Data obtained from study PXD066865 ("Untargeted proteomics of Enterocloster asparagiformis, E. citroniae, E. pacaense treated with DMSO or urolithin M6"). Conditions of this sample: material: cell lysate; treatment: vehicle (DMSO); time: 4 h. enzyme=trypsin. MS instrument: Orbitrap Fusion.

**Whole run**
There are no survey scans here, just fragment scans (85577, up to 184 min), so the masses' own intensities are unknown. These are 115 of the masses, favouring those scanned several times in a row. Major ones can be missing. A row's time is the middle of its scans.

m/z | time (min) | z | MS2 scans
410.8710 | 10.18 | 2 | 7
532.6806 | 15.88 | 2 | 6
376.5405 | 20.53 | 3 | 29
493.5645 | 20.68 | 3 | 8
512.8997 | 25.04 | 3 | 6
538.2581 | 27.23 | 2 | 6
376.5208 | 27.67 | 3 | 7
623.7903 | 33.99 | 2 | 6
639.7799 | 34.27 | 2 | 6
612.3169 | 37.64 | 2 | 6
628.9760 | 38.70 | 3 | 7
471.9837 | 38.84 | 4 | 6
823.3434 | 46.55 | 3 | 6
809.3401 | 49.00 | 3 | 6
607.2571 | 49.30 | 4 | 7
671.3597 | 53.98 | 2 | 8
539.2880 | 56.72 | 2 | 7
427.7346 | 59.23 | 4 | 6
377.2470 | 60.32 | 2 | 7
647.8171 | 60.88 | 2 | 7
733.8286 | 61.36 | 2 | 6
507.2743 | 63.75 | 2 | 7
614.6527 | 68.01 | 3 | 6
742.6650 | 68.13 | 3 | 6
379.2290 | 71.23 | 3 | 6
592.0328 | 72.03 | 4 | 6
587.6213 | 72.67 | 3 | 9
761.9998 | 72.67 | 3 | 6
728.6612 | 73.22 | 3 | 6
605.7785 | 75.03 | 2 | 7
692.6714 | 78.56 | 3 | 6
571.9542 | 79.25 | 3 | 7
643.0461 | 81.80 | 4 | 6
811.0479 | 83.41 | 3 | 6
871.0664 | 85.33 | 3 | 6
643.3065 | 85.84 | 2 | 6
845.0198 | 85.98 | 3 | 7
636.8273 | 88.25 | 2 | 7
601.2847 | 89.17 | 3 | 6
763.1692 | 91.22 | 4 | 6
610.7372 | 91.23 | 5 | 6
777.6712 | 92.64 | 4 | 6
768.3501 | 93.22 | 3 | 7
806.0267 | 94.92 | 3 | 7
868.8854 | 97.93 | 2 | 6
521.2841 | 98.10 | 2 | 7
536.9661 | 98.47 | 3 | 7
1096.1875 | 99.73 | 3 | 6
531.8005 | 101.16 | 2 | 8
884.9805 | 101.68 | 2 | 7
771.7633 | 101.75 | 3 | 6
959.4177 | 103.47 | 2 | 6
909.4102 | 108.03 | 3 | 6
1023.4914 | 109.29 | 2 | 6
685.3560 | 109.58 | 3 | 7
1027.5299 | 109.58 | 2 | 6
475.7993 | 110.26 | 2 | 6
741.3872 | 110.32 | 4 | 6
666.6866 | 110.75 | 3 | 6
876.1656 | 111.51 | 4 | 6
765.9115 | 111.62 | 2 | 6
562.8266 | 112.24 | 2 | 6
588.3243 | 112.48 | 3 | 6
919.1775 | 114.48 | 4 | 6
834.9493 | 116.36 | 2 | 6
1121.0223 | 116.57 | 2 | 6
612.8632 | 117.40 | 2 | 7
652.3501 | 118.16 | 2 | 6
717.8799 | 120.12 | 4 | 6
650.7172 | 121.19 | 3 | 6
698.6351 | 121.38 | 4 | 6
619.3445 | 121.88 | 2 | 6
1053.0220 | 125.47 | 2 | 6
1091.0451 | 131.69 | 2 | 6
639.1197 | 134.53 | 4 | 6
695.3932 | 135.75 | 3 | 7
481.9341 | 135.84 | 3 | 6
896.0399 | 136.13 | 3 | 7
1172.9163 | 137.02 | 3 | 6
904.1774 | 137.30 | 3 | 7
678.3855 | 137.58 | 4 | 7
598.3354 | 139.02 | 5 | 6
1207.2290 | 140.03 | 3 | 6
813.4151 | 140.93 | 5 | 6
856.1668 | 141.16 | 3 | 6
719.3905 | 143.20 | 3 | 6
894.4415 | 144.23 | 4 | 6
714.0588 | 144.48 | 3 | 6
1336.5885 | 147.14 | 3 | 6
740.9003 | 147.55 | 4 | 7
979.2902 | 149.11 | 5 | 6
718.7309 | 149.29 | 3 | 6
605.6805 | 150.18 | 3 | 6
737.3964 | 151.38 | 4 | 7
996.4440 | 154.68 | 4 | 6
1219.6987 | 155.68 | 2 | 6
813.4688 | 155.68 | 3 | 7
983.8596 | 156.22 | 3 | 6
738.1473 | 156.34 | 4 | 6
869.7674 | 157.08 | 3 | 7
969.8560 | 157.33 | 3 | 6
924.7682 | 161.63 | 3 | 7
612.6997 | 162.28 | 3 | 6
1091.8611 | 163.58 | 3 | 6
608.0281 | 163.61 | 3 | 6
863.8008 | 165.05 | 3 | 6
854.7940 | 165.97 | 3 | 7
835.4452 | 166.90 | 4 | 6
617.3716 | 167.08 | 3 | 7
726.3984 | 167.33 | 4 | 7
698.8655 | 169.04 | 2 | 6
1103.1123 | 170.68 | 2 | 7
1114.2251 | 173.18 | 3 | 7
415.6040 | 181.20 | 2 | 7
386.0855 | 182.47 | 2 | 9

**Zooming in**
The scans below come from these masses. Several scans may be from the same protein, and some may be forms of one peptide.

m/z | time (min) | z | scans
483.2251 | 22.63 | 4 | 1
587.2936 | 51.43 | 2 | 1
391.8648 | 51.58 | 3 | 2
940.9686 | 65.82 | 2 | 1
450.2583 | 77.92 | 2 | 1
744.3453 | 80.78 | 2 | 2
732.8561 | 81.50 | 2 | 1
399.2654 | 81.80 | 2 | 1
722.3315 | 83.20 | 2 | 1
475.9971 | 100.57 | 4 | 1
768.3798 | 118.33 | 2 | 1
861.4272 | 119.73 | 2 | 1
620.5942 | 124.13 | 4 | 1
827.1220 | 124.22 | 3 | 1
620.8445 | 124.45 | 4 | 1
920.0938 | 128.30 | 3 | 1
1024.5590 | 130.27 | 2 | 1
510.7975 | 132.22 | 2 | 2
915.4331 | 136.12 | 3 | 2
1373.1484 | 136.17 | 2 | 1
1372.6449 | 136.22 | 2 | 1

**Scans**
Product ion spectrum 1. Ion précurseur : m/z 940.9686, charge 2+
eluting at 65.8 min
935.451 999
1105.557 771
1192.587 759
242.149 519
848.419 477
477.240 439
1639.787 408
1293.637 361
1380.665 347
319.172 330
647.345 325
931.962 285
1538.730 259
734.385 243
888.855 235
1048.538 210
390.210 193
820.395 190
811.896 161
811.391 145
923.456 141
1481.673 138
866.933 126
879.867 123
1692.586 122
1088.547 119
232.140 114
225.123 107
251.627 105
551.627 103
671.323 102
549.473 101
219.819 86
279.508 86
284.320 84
Proposed sequence: LQTGTSTSGLSNSGLSASGR
Confidence: 99%
Explained peaks:
  225.123 b2-NH3
  232.140 y2
  242.149 b2
  319.172 y3
  390.210 y4
  477.240 y5
  647.345 y7
  811.391 y18-H2O^2
  811.896 y18-H2O^2 isotope
  820.395 y18^2
  848.419 y9
  931.962 precursor-H2O^2
  935.451 y10
  1048.538 y11
  1105.557 y12
  1192.587 y13
  1293.637 y14
  1380.665 y15
  1538.730 y17
  1639.787 y18

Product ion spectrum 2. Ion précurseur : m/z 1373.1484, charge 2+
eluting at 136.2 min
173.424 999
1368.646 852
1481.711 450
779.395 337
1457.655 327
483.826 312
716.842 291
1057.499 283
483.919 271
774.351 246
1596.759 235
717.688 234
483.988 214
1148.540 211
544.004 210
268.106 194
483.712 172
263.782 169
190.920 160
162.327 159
Proposed sequence: TGAGNDYLGWIDLPVDYDKEEFAR with an M+1 precursor
Confidence: 60%
Explained peaks:
  774.351 b8-H2O
  1057.499 y8
  1148.540 b11
  1368.646 y11
  1596.759 y13

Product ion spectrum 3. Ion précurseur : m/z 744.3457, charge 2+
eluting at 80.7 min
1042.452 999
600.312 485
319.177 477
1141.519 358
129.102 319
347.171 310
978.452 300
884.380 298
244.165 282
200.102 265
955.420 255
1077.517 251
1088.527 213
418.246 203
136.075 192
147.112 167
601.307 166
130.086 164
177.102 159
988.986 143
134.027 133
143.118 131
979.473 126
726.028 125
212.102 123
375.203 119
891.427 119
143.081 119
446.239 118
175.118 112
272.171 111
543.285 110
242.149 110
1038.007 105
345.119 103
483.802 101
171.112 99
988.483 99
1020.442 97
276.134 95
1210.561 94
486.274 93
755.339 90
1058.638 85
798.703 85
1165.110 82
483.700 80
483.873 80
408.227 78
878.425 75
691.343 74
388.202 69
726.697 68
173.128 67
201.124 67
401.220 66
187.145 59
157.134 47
Proposed sequence: AAGFVSAEEM[Oxidation]ANFK
Confidence: 99%
Explained peaks:
  129.102 y1-H2O
  130.086 y1-NH3
  143.081 b2
  147.112 y1
  200.102 b3
  276.134 internal AGF
  319.177 a4
  347.171 b4
  375.203 internal AGFV
  408.227 y3
  418.246 a5
  446.239 b5
  691.343 y6-CH4SO
  755.339 y6
  884.380 y7
  955.420 y8
  978.452 y9-CH4SO
  1042.452 y9
  1077.517 y10-CH4SO
  1141.519 y10

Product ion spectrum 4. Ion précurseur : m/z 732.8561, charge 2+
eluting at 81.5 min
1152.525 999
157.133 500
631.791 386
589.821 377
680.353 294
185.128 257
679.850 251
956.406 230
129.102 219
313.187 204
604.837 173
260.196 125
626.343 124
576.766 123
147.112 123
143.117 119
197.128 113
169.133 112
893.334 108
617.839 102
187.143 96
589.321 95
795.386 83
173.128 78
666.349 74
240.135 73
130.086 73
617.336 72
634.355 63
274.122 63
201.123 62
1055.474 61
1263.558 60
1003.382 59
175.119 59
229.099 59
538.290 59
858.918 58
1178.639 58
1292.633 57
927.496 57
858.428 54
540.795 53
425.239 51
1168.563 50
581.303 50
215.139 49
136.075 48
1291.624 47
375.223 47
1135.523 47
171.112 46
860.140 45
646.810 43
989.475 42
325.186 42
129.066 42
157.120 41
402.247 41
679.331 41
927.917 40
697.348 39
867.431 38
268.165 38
Proposed sequence: AIQPVC[+58.0055]EQYDIK
Confidence: 90%
Explained peaks:
  129.102 y1-H2O
  130.086 y1-NH3
  136.075 imm(Y)
  147.112 y1
  157.133 a2
  169.133 internal PV-CO
  185.128 b2
  197.128 internal PV
  260.196 y2
  313.187 b3
  325.186 internal QPV
  375.223 y3
  538.290 y4
  576.766 y9^2
  631.791 y10-H2O^2
  666.349 y5
  697.348 y11^2
  795.386 y6
  956.406 y7
  1055.474 y8
  1152.525 y9
  1263.558 y10-NH3

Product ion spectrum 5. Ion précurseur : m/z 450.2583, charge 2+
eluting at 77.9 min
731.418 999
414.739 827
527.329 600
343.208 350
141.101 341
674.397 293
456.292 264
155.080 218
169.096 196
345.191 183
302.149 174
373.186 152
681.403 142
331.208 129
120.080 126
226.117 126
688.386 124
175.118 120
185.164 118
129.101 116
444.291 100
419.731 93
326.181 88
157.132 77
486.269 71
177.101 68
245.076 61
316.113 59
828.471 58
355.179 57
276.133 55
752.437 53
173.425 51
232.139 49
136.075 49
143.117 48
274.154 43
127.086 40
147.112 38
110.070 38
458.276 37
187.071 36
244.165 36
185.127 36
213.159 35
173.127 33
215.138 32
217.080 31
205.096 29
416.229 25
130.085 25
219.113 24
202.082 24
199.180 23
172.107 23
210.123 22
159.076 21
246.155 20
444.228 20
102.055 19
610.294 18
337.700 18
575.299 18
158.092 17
Proposed sequence: APGFALPAR
Confidence: 99%
Explained peaks:
  120.080 imm(F)
  127.086 internal PG-CO
  141.101 a2
  155.080 internal PG
  157.132 internal AL-CO
  158.092 y1-NH3
  169.096 b2
  175.118 y1
  177.101 internal GF-CO
  185.127 internal AL
  205.096 internal GF
  219.113 internal FA
  226.117 b3
  246.155 y2
  276.133 internal GFA
  302.149 internal PGF
  326.181 y3-NH3
  337.700 y6^2
  343.208 y3
  345.191 a4
  355.179 b4-H2O
  373.186 b4
  414.739 y8^2
  456.292 y4
  486.269 internal PGFAL
  527.329 y5
  674.397 y6
  731.418 y7
  828.471 y8

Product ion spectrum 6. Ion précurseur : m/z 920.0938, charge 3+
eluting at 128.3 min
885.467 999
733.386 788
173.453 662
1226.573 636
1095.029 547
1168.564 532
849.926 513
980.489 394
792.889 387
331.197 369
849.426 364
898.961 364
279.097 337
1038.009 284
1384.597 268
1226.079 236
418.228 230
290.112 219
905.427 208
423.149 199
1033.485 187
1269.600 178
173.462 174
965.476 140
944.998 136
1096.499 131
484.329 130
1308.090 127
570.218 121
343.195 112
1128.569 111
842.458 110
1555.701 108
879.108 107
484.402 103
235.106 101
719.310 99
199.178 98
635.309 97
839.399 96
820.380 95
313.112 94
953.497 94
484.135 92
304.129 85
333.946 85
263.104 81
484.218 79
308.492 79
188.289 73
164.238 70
Proposed sequence: GSYDFNDYVLSIDHVQGDPFASPSK
Confidence: 99%
Explained peaks:
  235.106 internal DF-CO
  263.104 internal DF
  279.097 internal YD
  290.112 b3-H2O
  331.197 y3
  418.228 y4
  423.149 b4
  570.218 b5
  635.309 y12^2
  733.386 y7
  792.889 y15^2
  849.426 y16^2
  849.926 y16^2 isotope
  898.961 y17^2
  905.427 y9
  980.489 y18^2
  1033.485 y10
  1038.009 y19^2
  1095.029 y20^2
  1168.564 y21^2
  1226.079 y22^2
  1226.573 y22^2 isotope
  1269.600 y12

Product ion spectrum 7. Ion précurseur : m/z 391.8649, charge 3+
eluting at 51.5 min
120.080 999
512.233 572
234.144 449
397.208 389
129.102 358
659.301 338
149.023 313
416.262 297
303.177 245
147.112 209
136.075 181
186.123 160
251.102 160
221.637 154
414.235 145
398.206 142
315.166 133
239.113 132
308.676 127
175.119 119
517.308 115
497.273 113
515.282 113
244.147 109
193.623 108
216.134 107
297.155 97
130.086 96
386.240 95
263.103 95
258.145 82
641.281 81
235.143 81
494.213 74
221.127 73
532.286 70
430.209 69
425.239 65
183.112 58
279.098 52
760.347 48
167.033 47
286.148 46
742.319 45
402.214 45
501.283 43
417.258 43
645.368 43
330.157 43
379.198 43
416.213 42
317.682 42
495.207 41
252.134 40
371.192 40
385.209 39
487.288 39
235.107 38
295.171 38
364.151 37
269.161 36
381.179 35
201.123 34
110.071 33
Proposed sequence: GKEVTFDYSK
Confidence: 99%
Explained peaks:
  120.080 imm(F)
  129.102 y1-H2O
  130.086 y1-NH3
  136.075 imm(Y)
  147.112 y1
  183.112 internal VT-H2O
  186.123 b2
  201.123 internal VT
  216.134 y2-H2O
  234.144 y2
  235.107 internal FD-CO
  251.102 internal YS
  258.145 b5^2
  263.103 internal FD
  279.098 internal DY
  297.155 b3-H2O
  315.166 b3
  330.157 y5^2
  364.151 internal TFD
  379.198 y3-H2O
  386.240 a4
  397.208 y3
  414.235 b4
  430.209 y7^2
  487.288 a5
  495.207 y4-NH3
  497.273 b5-H2O
  512.233 y4
  515.282 b5
  659.301 y5
  760.347 y6

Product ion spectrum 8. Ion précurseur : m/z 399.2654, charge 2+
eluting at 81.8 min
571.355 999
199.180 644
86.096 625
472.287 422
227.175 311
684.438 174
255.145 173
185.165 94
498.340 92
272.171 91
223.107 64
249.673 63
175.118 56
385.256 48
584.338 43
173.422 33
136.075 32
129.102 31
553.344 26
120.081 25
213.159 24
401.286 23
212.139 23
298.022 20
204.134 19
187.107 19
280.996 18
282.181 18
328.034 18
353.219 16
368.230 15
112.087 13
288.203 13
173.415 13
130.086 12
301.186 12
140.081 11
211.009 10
Proposed sequence: ILVSIPR
Confidence: 50%
Lower-ranked matches: LIVSIPR 50%
Leucine and isoleucine cannot be told apart here.
Explained peaks for the first candidate:
  86.096 imm(L/I)
  112.087 imm(R-NH3)
  175.118 y1
  185.165 internal LV-CO
  187.107 internal VS
  199.180 a2
  213.159 internal LV
  227.175 b2
  255.145 y2-NH3
  272.171 y2
  368.230 y3-NH3
  385.256 y3
  472.287 y4
  553.344 y5-H2O
  571.355 y5
  684.438 y6

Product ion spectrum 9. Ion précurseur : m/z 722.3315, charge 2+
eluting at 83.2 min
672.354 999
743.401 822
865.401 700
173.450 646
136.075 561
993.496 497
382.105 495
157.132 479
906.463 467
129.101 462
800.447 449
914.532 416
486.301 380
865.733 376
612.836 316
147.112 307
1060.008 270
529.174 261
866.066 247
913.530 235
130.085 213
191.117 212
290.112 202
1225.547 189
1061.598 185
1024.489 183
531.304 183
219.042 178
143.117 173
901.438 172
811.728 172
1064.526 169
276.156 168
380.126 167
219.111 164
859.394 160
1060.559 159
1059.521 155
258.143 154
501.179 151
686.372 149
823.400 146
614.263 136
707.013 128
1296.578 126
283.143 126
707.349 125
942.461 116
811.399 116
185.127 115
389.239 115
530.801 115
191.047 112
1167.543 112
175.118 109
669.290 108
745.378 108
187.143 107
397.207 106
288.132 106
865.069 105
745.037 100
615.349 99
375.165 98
Proposed sequence: AFC[+58.0055]ASYGAEPITR
Confidence: 90%
Explained peaks:
  136.075 imm(Y)
  175.118 y1
  191.117 a2
  219.111 b2
  380.126 b3
  486.301 y4
  615.349 y5
  743.401 y7
  906.463 y8
  993.496 y9
  1064.526 y10
  1225.547 y11

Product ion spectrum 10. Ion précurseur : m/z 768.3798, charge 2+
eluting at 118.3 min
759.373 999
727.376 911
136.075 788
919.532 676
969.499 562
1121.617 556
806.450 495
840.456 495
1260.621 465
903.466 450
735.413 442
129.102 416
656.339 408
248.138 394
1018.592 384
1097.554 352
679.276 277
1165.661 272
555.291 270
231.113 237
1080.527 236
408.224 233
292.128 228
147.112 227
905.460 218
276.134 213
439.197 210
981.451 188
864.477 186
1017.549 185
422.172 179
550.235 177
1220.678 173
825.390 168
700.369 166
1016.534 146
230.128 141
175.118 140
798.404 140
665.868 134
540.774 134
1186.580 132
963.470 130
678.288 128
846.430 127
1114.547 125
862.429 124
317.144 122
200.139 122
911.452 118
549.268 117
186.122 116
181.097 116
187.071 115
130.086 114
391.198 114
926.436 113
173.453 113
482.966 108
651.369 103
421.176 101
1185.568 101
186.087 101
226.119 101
Proposed sequence: QFYQEIATFNFK
Confidence: 99%
Explained peaks:
  129.102 y1-H2O
  130.086 y1-NH3
  136.075 imm(Y)
  147.112 y1
  248.138 a2
  276.134 b2
  292.128 internal YQ
  391.198 y3-NH3
  408.224 y3
  422.172 b3-NH3
  439.197 b3
  540.774 y9-NH3^2
  550.235 b4-NH3
  555.291 y4
  656.339 y5
  678.288 b5-H2O
  679.276 b5-NH3
  727.376 y6
  759.373 precursor-H2O^2
  840.456 y7
  969.499 y8
  1080.527 y9-NH3
  1097.554 y9
  1260.621 y10
Further peaks fit a co-eluting peptide: ADGQFVLAGNILYR, 2+, precursor 768.91. Ions: y1 175.118, b2 187.071, y6 735.413, y7 806.450, y8 919.532, y10 1165.661

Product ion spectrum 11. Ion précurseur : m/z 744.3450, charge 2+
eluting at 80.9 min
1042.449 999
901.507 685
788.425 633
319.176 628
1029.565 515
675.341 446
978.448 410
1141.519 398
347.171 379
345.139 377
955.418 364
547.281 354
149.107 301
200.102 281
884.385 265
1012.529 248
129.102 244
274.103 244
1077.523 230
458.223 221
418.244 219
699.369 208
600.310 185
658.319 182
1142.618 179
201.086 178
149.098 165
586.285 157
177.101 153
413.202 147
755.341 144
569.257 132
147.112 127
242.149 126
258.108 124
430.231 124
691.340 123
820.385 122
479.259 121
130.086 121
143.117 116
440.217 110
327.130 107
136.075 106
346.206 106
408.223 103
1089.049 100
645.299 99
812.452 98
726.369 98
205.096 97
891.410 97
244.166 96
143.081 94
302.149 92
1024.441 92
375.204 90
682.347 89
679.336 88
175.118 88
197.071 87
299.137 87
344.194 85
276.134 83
The same precursor as scan 3 and at about the same time. Shared peaks include that scan's b4, y1, y3, y6, y7, y8, y9 and y10.
Proposed sequence: AAGFVSAEEM[Oxidation]ANFK
Confidence: 99%
Explained peaks:
  129.102 y1-H2O
  130.086 y1-NH3
  143.081 b2
  147.112 y1
  200.102 b3
  276.134 internal AGF
  319.176 a4
  347.171 b4
  375.204 internal AGFV
  408.223 y3
  479.259 y4
  691.340 y6-CH4SO
  755.341 y6
  820.385 y7-CH4SO
  884.385 y7
  955.418 y8
  978.448 y9-CH4SO
  1024.441 y9-H2O
  1042.449 y9
  1077.523 y10-CH4SO
  1141.519 y10

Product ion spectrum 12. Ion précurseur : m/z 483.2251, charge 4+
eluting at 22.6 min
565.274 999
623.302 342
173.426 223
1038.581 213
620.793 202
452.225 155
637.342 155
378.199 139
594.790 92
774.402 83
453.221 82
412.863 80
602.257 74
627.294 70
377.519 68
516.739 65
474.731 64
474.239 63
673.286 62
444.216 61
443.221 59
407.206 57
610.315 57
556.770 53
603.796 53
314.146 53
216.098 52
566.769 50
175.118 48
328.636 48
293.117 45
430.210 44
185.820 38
Proposed sequence: SGQSQNAQPEEHGKGGYR
Confidence: 90%
Explained peaks:
  175.118 y1
  216.098 internal QS
  314.146 internal QNA
  443.221 y8-H2O^2
  452.225 y4
  516.739 y9^2
  565.274 y10^2
  602.257 b6
  620.793 y11-NH3^2
  637.342 y6
  673.286 b7
  774.402 y7

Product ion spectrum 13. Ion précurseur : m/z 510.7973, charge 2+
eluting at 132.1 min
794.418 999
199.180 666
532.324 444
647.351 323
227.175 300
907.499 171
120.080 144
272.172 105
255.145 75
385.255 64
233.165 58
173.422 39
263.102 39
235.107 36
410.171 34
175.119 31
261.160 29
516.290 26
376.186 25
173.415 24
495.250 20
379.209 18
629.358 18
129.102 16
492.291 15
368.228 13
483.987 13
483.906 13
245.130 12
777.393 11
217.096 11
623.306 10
Proposed sequence: ILFDFLPR
Confidence: 99%
Explained peaks:
  120.080 imm(F)
  175.119 y1
  199.180 a2
  227.175 b2
  233.165 internal LF-CO
  235.107 internal FD-CO
  255.145 y2-NH3
  261.160 internal LF
  263.102 internal FD
  272.172 y2
  368.228 y3-NH3
  376.186 internal LFD
  385.255 y3
  410.171 internal FDF
  532.324 y4
  647.351 y5
  777.393 y6-NH3
  794.418 y6
  907.499 y7

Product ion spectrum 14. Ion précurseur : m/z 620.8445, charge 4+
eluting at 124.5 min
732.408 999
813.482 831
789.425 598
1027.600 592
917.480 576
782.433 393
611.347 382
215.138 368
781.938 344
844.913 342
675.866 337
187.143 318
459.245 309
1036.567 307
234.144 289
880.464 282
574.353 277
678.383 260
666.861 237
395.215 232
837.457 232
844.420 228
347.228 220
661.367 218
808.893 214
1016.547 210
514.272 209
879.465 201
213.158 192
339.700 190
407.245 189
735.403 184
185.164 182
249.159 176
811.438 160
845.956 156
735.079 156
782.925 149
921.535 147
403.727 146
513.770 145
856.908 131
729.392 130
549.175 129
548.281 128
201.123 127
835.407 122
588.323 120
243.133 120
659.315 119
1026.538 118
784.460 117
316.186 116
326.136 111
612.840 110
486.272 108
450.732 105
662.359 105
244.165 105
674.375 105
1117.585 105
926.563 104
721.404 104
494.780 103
Proposed sequence: YIRDLQQVLEGKDFSINIISK with an M+1 precursor
Confidence: 99%
Explained peaks:
  185.164 internal VL-CO
  201.123 internal SI
  213.158 internal VL
  215.138 internal LE-CO
  234.144 y2
  243.133 internal LE
  249.159 a2
  347.228 y3
  395.215 b6^2
  450.732 b7-NH3^2
  459.245 b7^2
  548.281 b4
  574.353 y5
  611.347 y11^2
  661.367 b5
  666.861 y12-H2O^2
  675.866 y12^2
  732.408 y13^2
  735.079 y19^3
  781.938 y14^2
  782.433 y14^2 isotope
  789.425 b6
  837.457 y15-NH3^2
  917.480 b7
  921.535 y8
  1016.547 b8
  1036.567 y9

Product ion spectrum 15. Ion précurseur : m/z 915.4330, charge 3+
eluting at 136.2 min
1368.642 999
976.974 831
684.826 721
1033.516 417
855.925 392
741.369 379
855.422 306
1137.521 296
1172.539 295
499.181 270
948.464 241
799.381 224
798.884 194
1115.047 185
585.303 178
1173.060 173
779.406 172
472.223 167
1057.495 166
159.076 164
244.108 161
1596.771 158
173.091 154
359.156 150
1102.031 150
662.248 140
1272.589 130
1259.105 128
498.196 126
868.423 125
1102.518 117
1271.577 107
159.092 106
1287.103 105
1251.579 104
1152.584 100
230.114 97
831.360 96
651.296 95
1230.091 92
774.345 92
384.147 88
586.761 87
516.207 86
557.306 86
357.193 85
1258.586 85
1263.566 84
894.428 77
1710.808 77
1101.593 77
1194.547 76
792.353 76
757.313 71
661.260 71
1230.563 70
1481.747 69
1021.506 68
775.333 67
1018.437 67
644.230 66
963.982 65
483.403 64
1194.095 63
Proposed sequence: TGAGNDYLGWIDLPVDYDKEEFAR
Confidence: 99%
Explained peaks:
  159.076 b2
  159.092 imm(W)
  230.114 b3
  244.108 internal GW
  357.193 internal LGW
  384.147 b5-NH3
  472.223 internal GWID
  498.196 b6-H2O
  499.181 b6-NH3
  516.207 b6
  586.761 y9^2
  661.260 b7-H2O
  662.248 b7-NH3
  684.826 y11^2
  741.369 y12^2
  774.345 b8-H2O
  775.333 b8-NH3
  779.406 y6
  792.353 b8
  798.884 y13^2
  799.381 y13^2 isotope
  831.360 b9-H2O
  855.422 y14^2
  855.925 y14^2 isotope
  894.428 y7
  948.464 y15^2
  976.974 y16^2
  1018.437 b10-NH3
  1033.516 y17^2
  1057.495 y8
  1115.047 y18^2
  1263.566 b12
  1368.642 y11
  1596.771 y13

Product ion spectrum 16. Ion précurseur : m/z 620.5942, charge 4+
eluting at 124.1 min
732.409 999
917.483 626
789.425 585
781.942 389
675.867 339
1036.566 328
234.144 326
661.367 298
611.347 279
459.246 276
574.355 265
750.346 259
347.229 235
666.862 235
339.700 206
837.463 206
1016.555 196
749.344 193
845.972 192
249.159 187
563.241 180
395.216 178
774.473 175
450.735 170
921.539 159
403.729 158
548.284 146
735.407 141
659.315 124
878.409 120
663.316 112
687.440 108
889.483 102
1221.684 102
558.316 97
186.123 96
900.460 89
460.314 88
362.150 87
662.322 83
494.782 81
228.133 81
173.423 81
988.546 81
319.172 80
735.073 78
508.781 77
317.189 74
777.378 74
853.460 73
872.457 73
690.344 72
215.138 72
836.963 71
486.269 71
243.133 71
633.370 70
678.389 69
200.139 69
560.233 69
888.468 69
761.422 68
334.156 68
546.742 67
Proposed sequence: YIRDLQQVLEGKDFSINIISK
Confidence: 99%
Explained peaks:
  186.123 internal GK
  200.139 internal QV-CO
  215.138 internal LE-CO
  228.133 internal QV
  234.144 y2
  243.133 internal LE
  249.159 a2
  347.229 y3
  395.216 b6^2
  450.735 b7-NH3^2
  459.246 b7^2
  460.314 y4
  508.781 b8^2
  548.284 b4
  574.355 y5
  611.347 y11^2
  633.370 a5
  661.367 b5
  666.862 y12-H2O^2
  675.867 y12^2
  687.440 y6
  732.409 y13^2
  735.073 y19^3
  735.407 y19^3 isotope
  774.473 y7
  781.942 y14^2
  789.425 b6
  836.963 y15-H2O^2
  837.463 y15-NH3^2
  845.972 y15^2
  889.483 a7
  900.460 b7-NH3
  917.483 b7
  921.539 y8
  1016.555 b8
  1036.566 y9
  1221.684 y11

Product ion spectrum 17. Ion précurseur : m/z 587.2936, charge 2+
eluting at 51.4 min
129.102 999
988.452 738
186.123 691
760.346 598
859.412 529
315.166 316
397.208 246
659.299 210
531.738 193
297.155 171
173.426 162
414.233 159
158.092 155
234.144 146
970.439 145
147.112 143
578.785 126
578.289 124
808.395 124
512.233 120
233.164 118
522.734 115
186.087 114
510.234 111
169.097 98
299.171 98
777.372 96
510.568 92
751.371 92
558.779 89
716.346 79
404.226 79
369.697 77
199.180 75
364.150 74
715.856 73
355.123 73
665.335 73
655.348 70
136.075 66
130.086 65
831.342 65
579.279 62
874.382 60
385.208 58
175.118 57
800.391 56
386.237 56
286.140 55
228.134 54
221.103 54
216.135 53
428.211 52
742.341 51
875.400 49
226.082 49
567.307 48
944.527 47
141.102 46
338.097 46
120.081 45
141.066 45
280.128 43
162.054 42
The same neutral mass as scan 7, in a different charge state and at about the same time. The peaks in common include scan 7's b3, b4, y1, y2, y3, y4, y5 and y6.
Proposed sequence: GKEVTFDYSK
Confidence: 99%
Explained peaks:
  120.081 imm(F)
  129.102 y1-H2O
  130.086 y1-NH3
  136.075 imm(Y)
  147.112 y1
  169.097 b2-NH3
  186.123 b2
  216.135 y2-H2O
  234.144 y2
  297.155 b3-H2O
  315.166 b3
  364.150 internal TFD
  386.237 a4
  397.208 y3
  414.233 b4
  512.233 y4
  558.779 y9^2
  578.289 precursor-H2O^2
  578.785 precursor-NH3^2
  659.299 y5
  742.341 y6-H2O
  760.346 y6
  777.372 b7
  859.412 y7
  970.439 y8-H2O
  988.452 y8

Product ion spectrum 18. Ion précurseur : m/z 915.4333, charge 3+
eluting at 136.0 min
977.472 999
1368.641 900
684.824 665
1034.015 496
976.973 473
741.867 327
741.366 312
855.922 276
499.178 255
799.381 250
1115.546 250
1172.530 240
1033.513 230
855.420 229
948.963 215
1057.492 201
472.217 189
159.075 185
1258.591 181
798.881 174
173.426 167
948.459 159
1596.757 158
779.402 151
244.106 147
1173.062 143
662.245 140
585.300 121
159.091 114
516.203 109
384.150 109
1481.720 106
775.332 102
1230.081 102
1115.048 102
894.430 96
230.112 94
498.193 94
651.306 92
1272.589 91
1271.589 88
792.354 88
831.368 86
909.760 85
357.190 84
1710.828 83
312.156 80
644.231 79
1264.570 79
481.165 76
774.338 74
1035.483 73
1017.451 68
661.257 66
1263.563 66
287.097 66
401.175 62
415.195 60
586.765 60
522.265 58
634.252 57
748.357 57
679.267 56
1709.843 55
The same precursor as scan 15 and at about the same time. Shared peaks include that scan's y12^2, y13, y13^2, y14^2, y15^2, y16^2, y17^2 and y18^2.
Proposed sequence: TGAGNDYLGWIDLPVDYDKEEFAR
Confidence: 99%
Explained peaks:
  159.075 b2
  159.091 imm(W)
  230.112 b3
  244.106 internal GW
  287.097 internal GND
  312.156 internal PVD
  357.190 internal LGW
  384.150 b5-NH3
  401.175 b5
  415.195 internal WID
  472.217 internal GWID
  498.193 b6-H2O
  499.178 b6-NH3
  516.203 b6
  522.265 y4
  586.765 y9^2
  651.306 y5
  661.257 b7-H2O
  662.245 b7-NH3
  679.267 b7
  684.824 y11^2
  741.366 y12^2
  741.867 y12^2 isotope
  774.338 b8-H2O
  775.332 b8-NH3
  779.402 y6
  792.354 b8
  798.881 y13^2
  799.381 y13^2 isotope
  831.368 b9-H2O
  855.420 y14^2
  855.922 y14^2 isotope
  894.430 y7
  909.760 precursor-NH3^3
  948.459 y15^2
  948.963 y15^2 isotope
  976.973 y16^2
  977.472 y16^2 isotope
  1017.451 b10-H2O
  1033.513 y17^2
  1034.015 y17^2 isotope
  1057.492 y8
  1115.048 y18^2
  1115.546 y18^2 isotope
  1172.530 y9
  1263.563 b12
  1264.570 b12 isotope
  1271.589 y10
  1272.589 y10 isotope
  1368.641 y11
  1481.720 y12
  1596.757 y13
  1709.843 y14

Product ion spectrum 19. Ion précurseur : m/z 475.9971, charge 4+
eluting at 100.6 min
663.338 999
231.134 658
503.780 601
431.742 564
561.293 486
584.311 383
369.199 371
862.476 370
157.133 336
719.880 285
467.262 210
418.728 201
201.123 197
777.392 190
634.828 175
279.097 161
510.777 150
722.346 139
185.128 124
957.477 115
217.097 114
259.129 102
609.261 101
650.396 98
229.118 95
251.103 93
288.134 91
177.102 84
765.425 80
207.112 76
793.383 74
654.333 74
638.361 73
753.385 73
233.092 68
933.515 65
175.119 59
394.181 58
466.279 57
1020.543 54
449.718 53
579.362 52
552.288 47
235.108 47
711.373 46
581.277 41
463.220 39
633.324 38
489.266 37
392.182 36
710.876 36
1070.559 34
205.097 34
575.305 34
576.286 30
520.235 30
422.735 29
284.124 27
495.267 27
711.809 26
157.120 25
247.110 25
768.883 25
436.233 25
Proposed sequence: ALYDIGFDGIVRPDHGR
Confidence: 99%
Explained peaks:
  157.133 a2
  175.119 y1
  177.102 internal GF-CO
  185.128 b2
  201.123 internal DI-CO
  205.097 internal GF
  229.118 internal DI
  251.103 internal YD-CO
  279.097 internal YD
  369.199 y3
  392.182 internal LYD
  418.728 y7^2
  463.220 b4
  495.267 y9-NH3^2
  503.780 y9^2
  552.288 y10-H2O^2
  561.293 y10^2
  576.286 b16^3
  581.277 y5
  633.324 b6
  634.828 y11^2
  654.333 y12-H2O^2
  663.338 y12^2
  710.876 y13-H2O^2
  711.373 y13-NH3^2
  719.880 y13^2
  768.883 y14-NH3^2
  777.392 y14^2

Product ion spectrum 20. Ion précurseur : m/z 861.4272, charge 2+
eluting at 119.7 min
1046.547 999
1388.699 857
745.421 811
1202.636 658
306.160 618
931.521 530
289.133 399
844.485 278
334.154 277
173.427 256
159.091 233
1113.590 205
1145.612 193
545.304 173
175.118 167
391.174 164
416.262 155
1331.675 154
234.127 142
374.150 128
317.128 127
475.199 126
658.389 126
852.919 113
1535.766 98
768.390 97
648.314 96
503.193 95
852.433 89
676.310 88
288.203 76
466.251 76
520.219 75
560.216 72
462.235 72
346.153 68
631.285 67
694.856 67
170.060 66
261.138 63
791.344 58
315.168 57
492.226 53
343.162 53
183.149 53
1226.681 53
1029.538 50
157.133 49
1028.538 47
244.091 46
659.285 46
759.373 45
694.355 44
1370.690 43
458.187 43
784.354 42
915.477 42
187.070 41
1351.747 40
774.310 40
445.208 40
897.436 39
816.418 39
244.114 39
Proposed sequence: WFGEGVDSVSLEQIR
Confidence: 99%
Explained peaks:
  159.091 imm(W)
  175.118 y1
  187.070 internal GE
  244.091 internal GEG
  288.203 y2
  306.160 a2
  334.154 b2
  343.162 internal GEGV
  391.174 b3
  416.262 y3
  492.226 a4
  520.219 b4
  545.304 y4
  648.314 a6
  658.389 y5
  676.310 b6
  694.856 y13^2
  745.421 y6
  768.390 y14^2
  791.344 b7
  844.485 y7
  852.919 precursor-NH3^2
  931.521 y8
  1028.538 y9-H2O
  1029.538 y9-H2O isotope
  1046.547 y9
  1145.612 y10
  1202.636 y11
  1331.675 y12
  1370.690 y13-H2O
  1388.699 y13
  1535.766 y14

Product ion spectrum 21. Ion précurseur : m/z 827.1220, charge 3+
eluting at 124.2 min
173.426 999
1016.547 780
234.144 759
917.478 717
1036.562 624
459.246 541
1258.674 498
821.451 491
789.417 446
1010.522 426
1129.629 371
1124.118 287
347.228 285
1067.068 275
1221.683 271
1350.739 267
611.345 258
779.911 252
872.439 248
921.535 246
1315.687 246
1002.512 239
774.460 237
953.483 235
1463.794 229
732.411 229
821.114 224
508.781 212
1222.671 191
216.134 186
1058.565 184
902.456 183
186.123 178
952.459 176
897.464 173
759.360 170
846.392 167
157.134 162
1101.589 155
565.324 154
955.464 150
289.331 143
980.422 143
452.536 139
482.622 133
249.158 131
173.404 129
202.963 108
The same neutral mass as scan 16, in a different charge state and at about the same time. Recurring here: scan 16's y2, y3, y7, y8, y9, y11, y11^2 and y13^2.
Proposed sequence: YIRDLQQVLEGKDFSINIISK
Confidence: 99%
Explained peaks:
  186.123 internal GK
  216.134 y2-H2O
  234.144 y2
  249.158 a2
  347.228 y3
  459.246 b7^2
  508.781 b8^2
  565.324 b9^2
  611.345 y11^2
  732.411 y13^2
  774.460 y7
  779.911 b13^2
  789.417 b6
  821.114 precursor-H2O^3
  821.451 precursor-NH3^3
  917.478 b7
  921.535 y8
  1010.522 b17^2
  1016.547 b8
  1036.562 y9
  1058.565 b18-NH3^2
  1067.068 b18^2
  1129.629 b9
  1221.683 y11
  1258.674 b10
  1315.687 b11
  1350.739 y12
  1463.794 y13

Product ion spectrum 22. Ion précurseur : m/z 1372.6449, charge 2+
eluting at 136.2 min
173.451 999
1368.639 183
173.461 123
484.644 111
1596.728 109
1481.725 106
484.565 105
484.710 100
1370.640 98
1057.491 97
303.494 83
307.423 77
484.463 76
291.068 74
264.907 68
Same neutral mass as scan 18, at another charge and at about the same time. Recurring here: scan 18's y8, y11, y12 and y13.
Proposed sequence: TGAGNDYLGWIDLPVDYDKEEFAR
Confidence: 60%
Explained peaks:
  1057.491 y8
  1368.639 y11
  1481.725 y12
  1596.728 y13

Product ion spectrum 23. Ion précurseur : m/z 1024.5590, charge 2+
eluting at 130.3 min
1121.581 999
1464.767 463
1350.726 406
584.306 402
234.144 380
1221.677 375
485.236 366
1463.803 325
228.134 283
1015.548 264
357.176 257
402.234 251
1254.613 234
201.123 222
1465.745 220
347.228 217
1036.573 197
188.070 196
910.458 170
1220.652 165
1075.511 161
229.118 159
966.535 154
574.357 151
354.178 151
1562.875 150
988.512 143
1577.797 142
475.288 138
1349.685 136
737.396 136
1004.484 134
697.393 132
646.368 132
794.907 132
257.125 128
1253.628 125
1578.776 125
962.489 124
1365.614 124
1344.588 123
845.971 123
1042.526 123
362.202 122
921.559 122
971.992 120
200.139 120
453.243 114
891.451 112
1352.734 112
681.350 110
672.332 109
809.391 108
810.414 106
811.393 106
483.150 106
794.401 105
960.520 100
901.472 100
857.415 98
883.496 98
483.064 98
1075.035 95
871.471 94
Proposed sequence: DLQQVLEGKDFSINIISK with an M+1 precursor
Confidence: 99%
Explained peaks:
  200.139 internal QV-CO
  201.123 a2
  228.134 internal QV
  229.118 b2
  234.144 y2
  257.125 internal QQ
  347.228 y3
  357.176 b3
  485.236 b4
  574.357 y5
  584.306 b5
  672.332 b12-NH3^2
  697.393 b6
  737.396 b13^2
  794.401 b14^2
  794.907 b14^2 isotope
  809.391 b7-NH3
  845.971 y15^2
  901.472 y16-NH3^2
  966.535 y17^2
  1015.548 precursor-NH3^2
  1036.573 y9
  1221.677 y11
  1350.726 y12
  1463.803 y13
  1562.875 y14

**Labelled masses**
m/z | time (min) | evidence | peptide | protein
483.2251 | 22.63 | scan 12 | SGQSQNAQPEEHGKGGYR | ABC-class ATPase (A0ABV2FSH4)
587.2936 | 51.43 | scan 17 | GKEVTFDYSK | pgi
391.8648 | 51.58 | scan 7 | GKEVTFDYSK | pgi
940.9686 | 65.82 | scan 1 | LQTGTSTSGLSNSGLSASGR | ABC-class ATPase (A0ABV2FSH4)
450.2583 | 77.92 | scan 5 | APGFALPAR | ABC-class ATPase (A0ABV2FSH4)
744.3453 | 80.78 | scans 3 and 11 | AAGFVSAEEM[Oxidation]ANFK | pgi
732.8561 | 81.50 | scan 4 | AIQPVC[+58.0055]EQYDIK | uxuA
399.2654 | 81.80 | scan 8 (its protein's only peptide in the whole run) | ILVSIPR (I or L uncertain) | Oligosaccharide flippase family protein (A0AA41FF18) (rests on one peptide)
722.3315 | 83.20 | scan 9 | AFC[+58.0055]ASYGAEPITR | ABC-class ATPase (A0ABV2FSH4)
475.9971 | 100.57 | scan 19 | ALYDIGFDGIVRPDHGR | uxuA
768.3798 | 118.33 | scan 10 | QFYQEIATFNFK | ABC-class ATPase (A0ABV2FSH4)
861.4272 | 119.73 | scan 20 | WFGEGVDSVSLEQIR | uxuA
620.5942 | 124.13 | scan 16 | YIRDLQQVLEGKDFSINIISK | pgi
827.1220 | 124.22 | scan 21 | YIRDLQQVLEGKDFSINIISK | pgi
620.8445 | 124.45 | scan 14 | YIRDLQQVLEGKDFSINIISK with an M+1 precursor | pgi
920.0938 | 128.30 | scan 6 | GSYDFNDYVLSIDHVQGDPFASPSK | ABC-class ATPase (A0ABV2FSH4)
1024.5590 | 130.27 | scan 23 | DLQQVLEGKDFSINIISK with an M+1 precursor | pgi
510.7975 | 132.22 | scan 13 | ILFDFLPR | ABC-class ATPase (A0ABV2FSH4)
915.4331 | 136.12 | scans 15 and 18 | TGAGNDYLGWIDLPVDYDKEEFAR | pgi
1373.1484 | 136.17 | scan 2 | TGAGNDYLGWIDLPVDYDKEEFAR with an M+1 precursor (uncertain) | pgi, if the peptide is right
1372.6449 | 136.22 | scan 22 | TGAGNDYLGWIDLPVDYDKEEFAR (uncertain) | pgi, if the peptide is right

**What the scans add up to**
- Scans 1, 5, 6, 9, 10, 12 and 13: 7 peptides of ABC-class ATPase (ABID13_000595, A0ABV2FSH4, Enterocloster citroniae). These scans cover residues 27-51, 84-95, 150-157, 428-449 and 453-490 of its 617 residues.
- Scans 3, 7, 11, 14, 15, 16, 17, 18, 21 and 23: 5 peptides of Glucose-6-phosphate isomerase (pgi, C0CUR2, [Clostridium] asparagiforme). These scans cover residues 16-39, 53-76 and 139-159 of its 463 residues. Scans 2 and 22 may belong here too.
- Scans 4, 19 and 20: 3 peptides of Mannonate dehydratase (uxuA, C0CSY5, [Clostridium] asparagiforme). These scans cover residues 7-21, 192-203 and 304-320 of its 356 residues.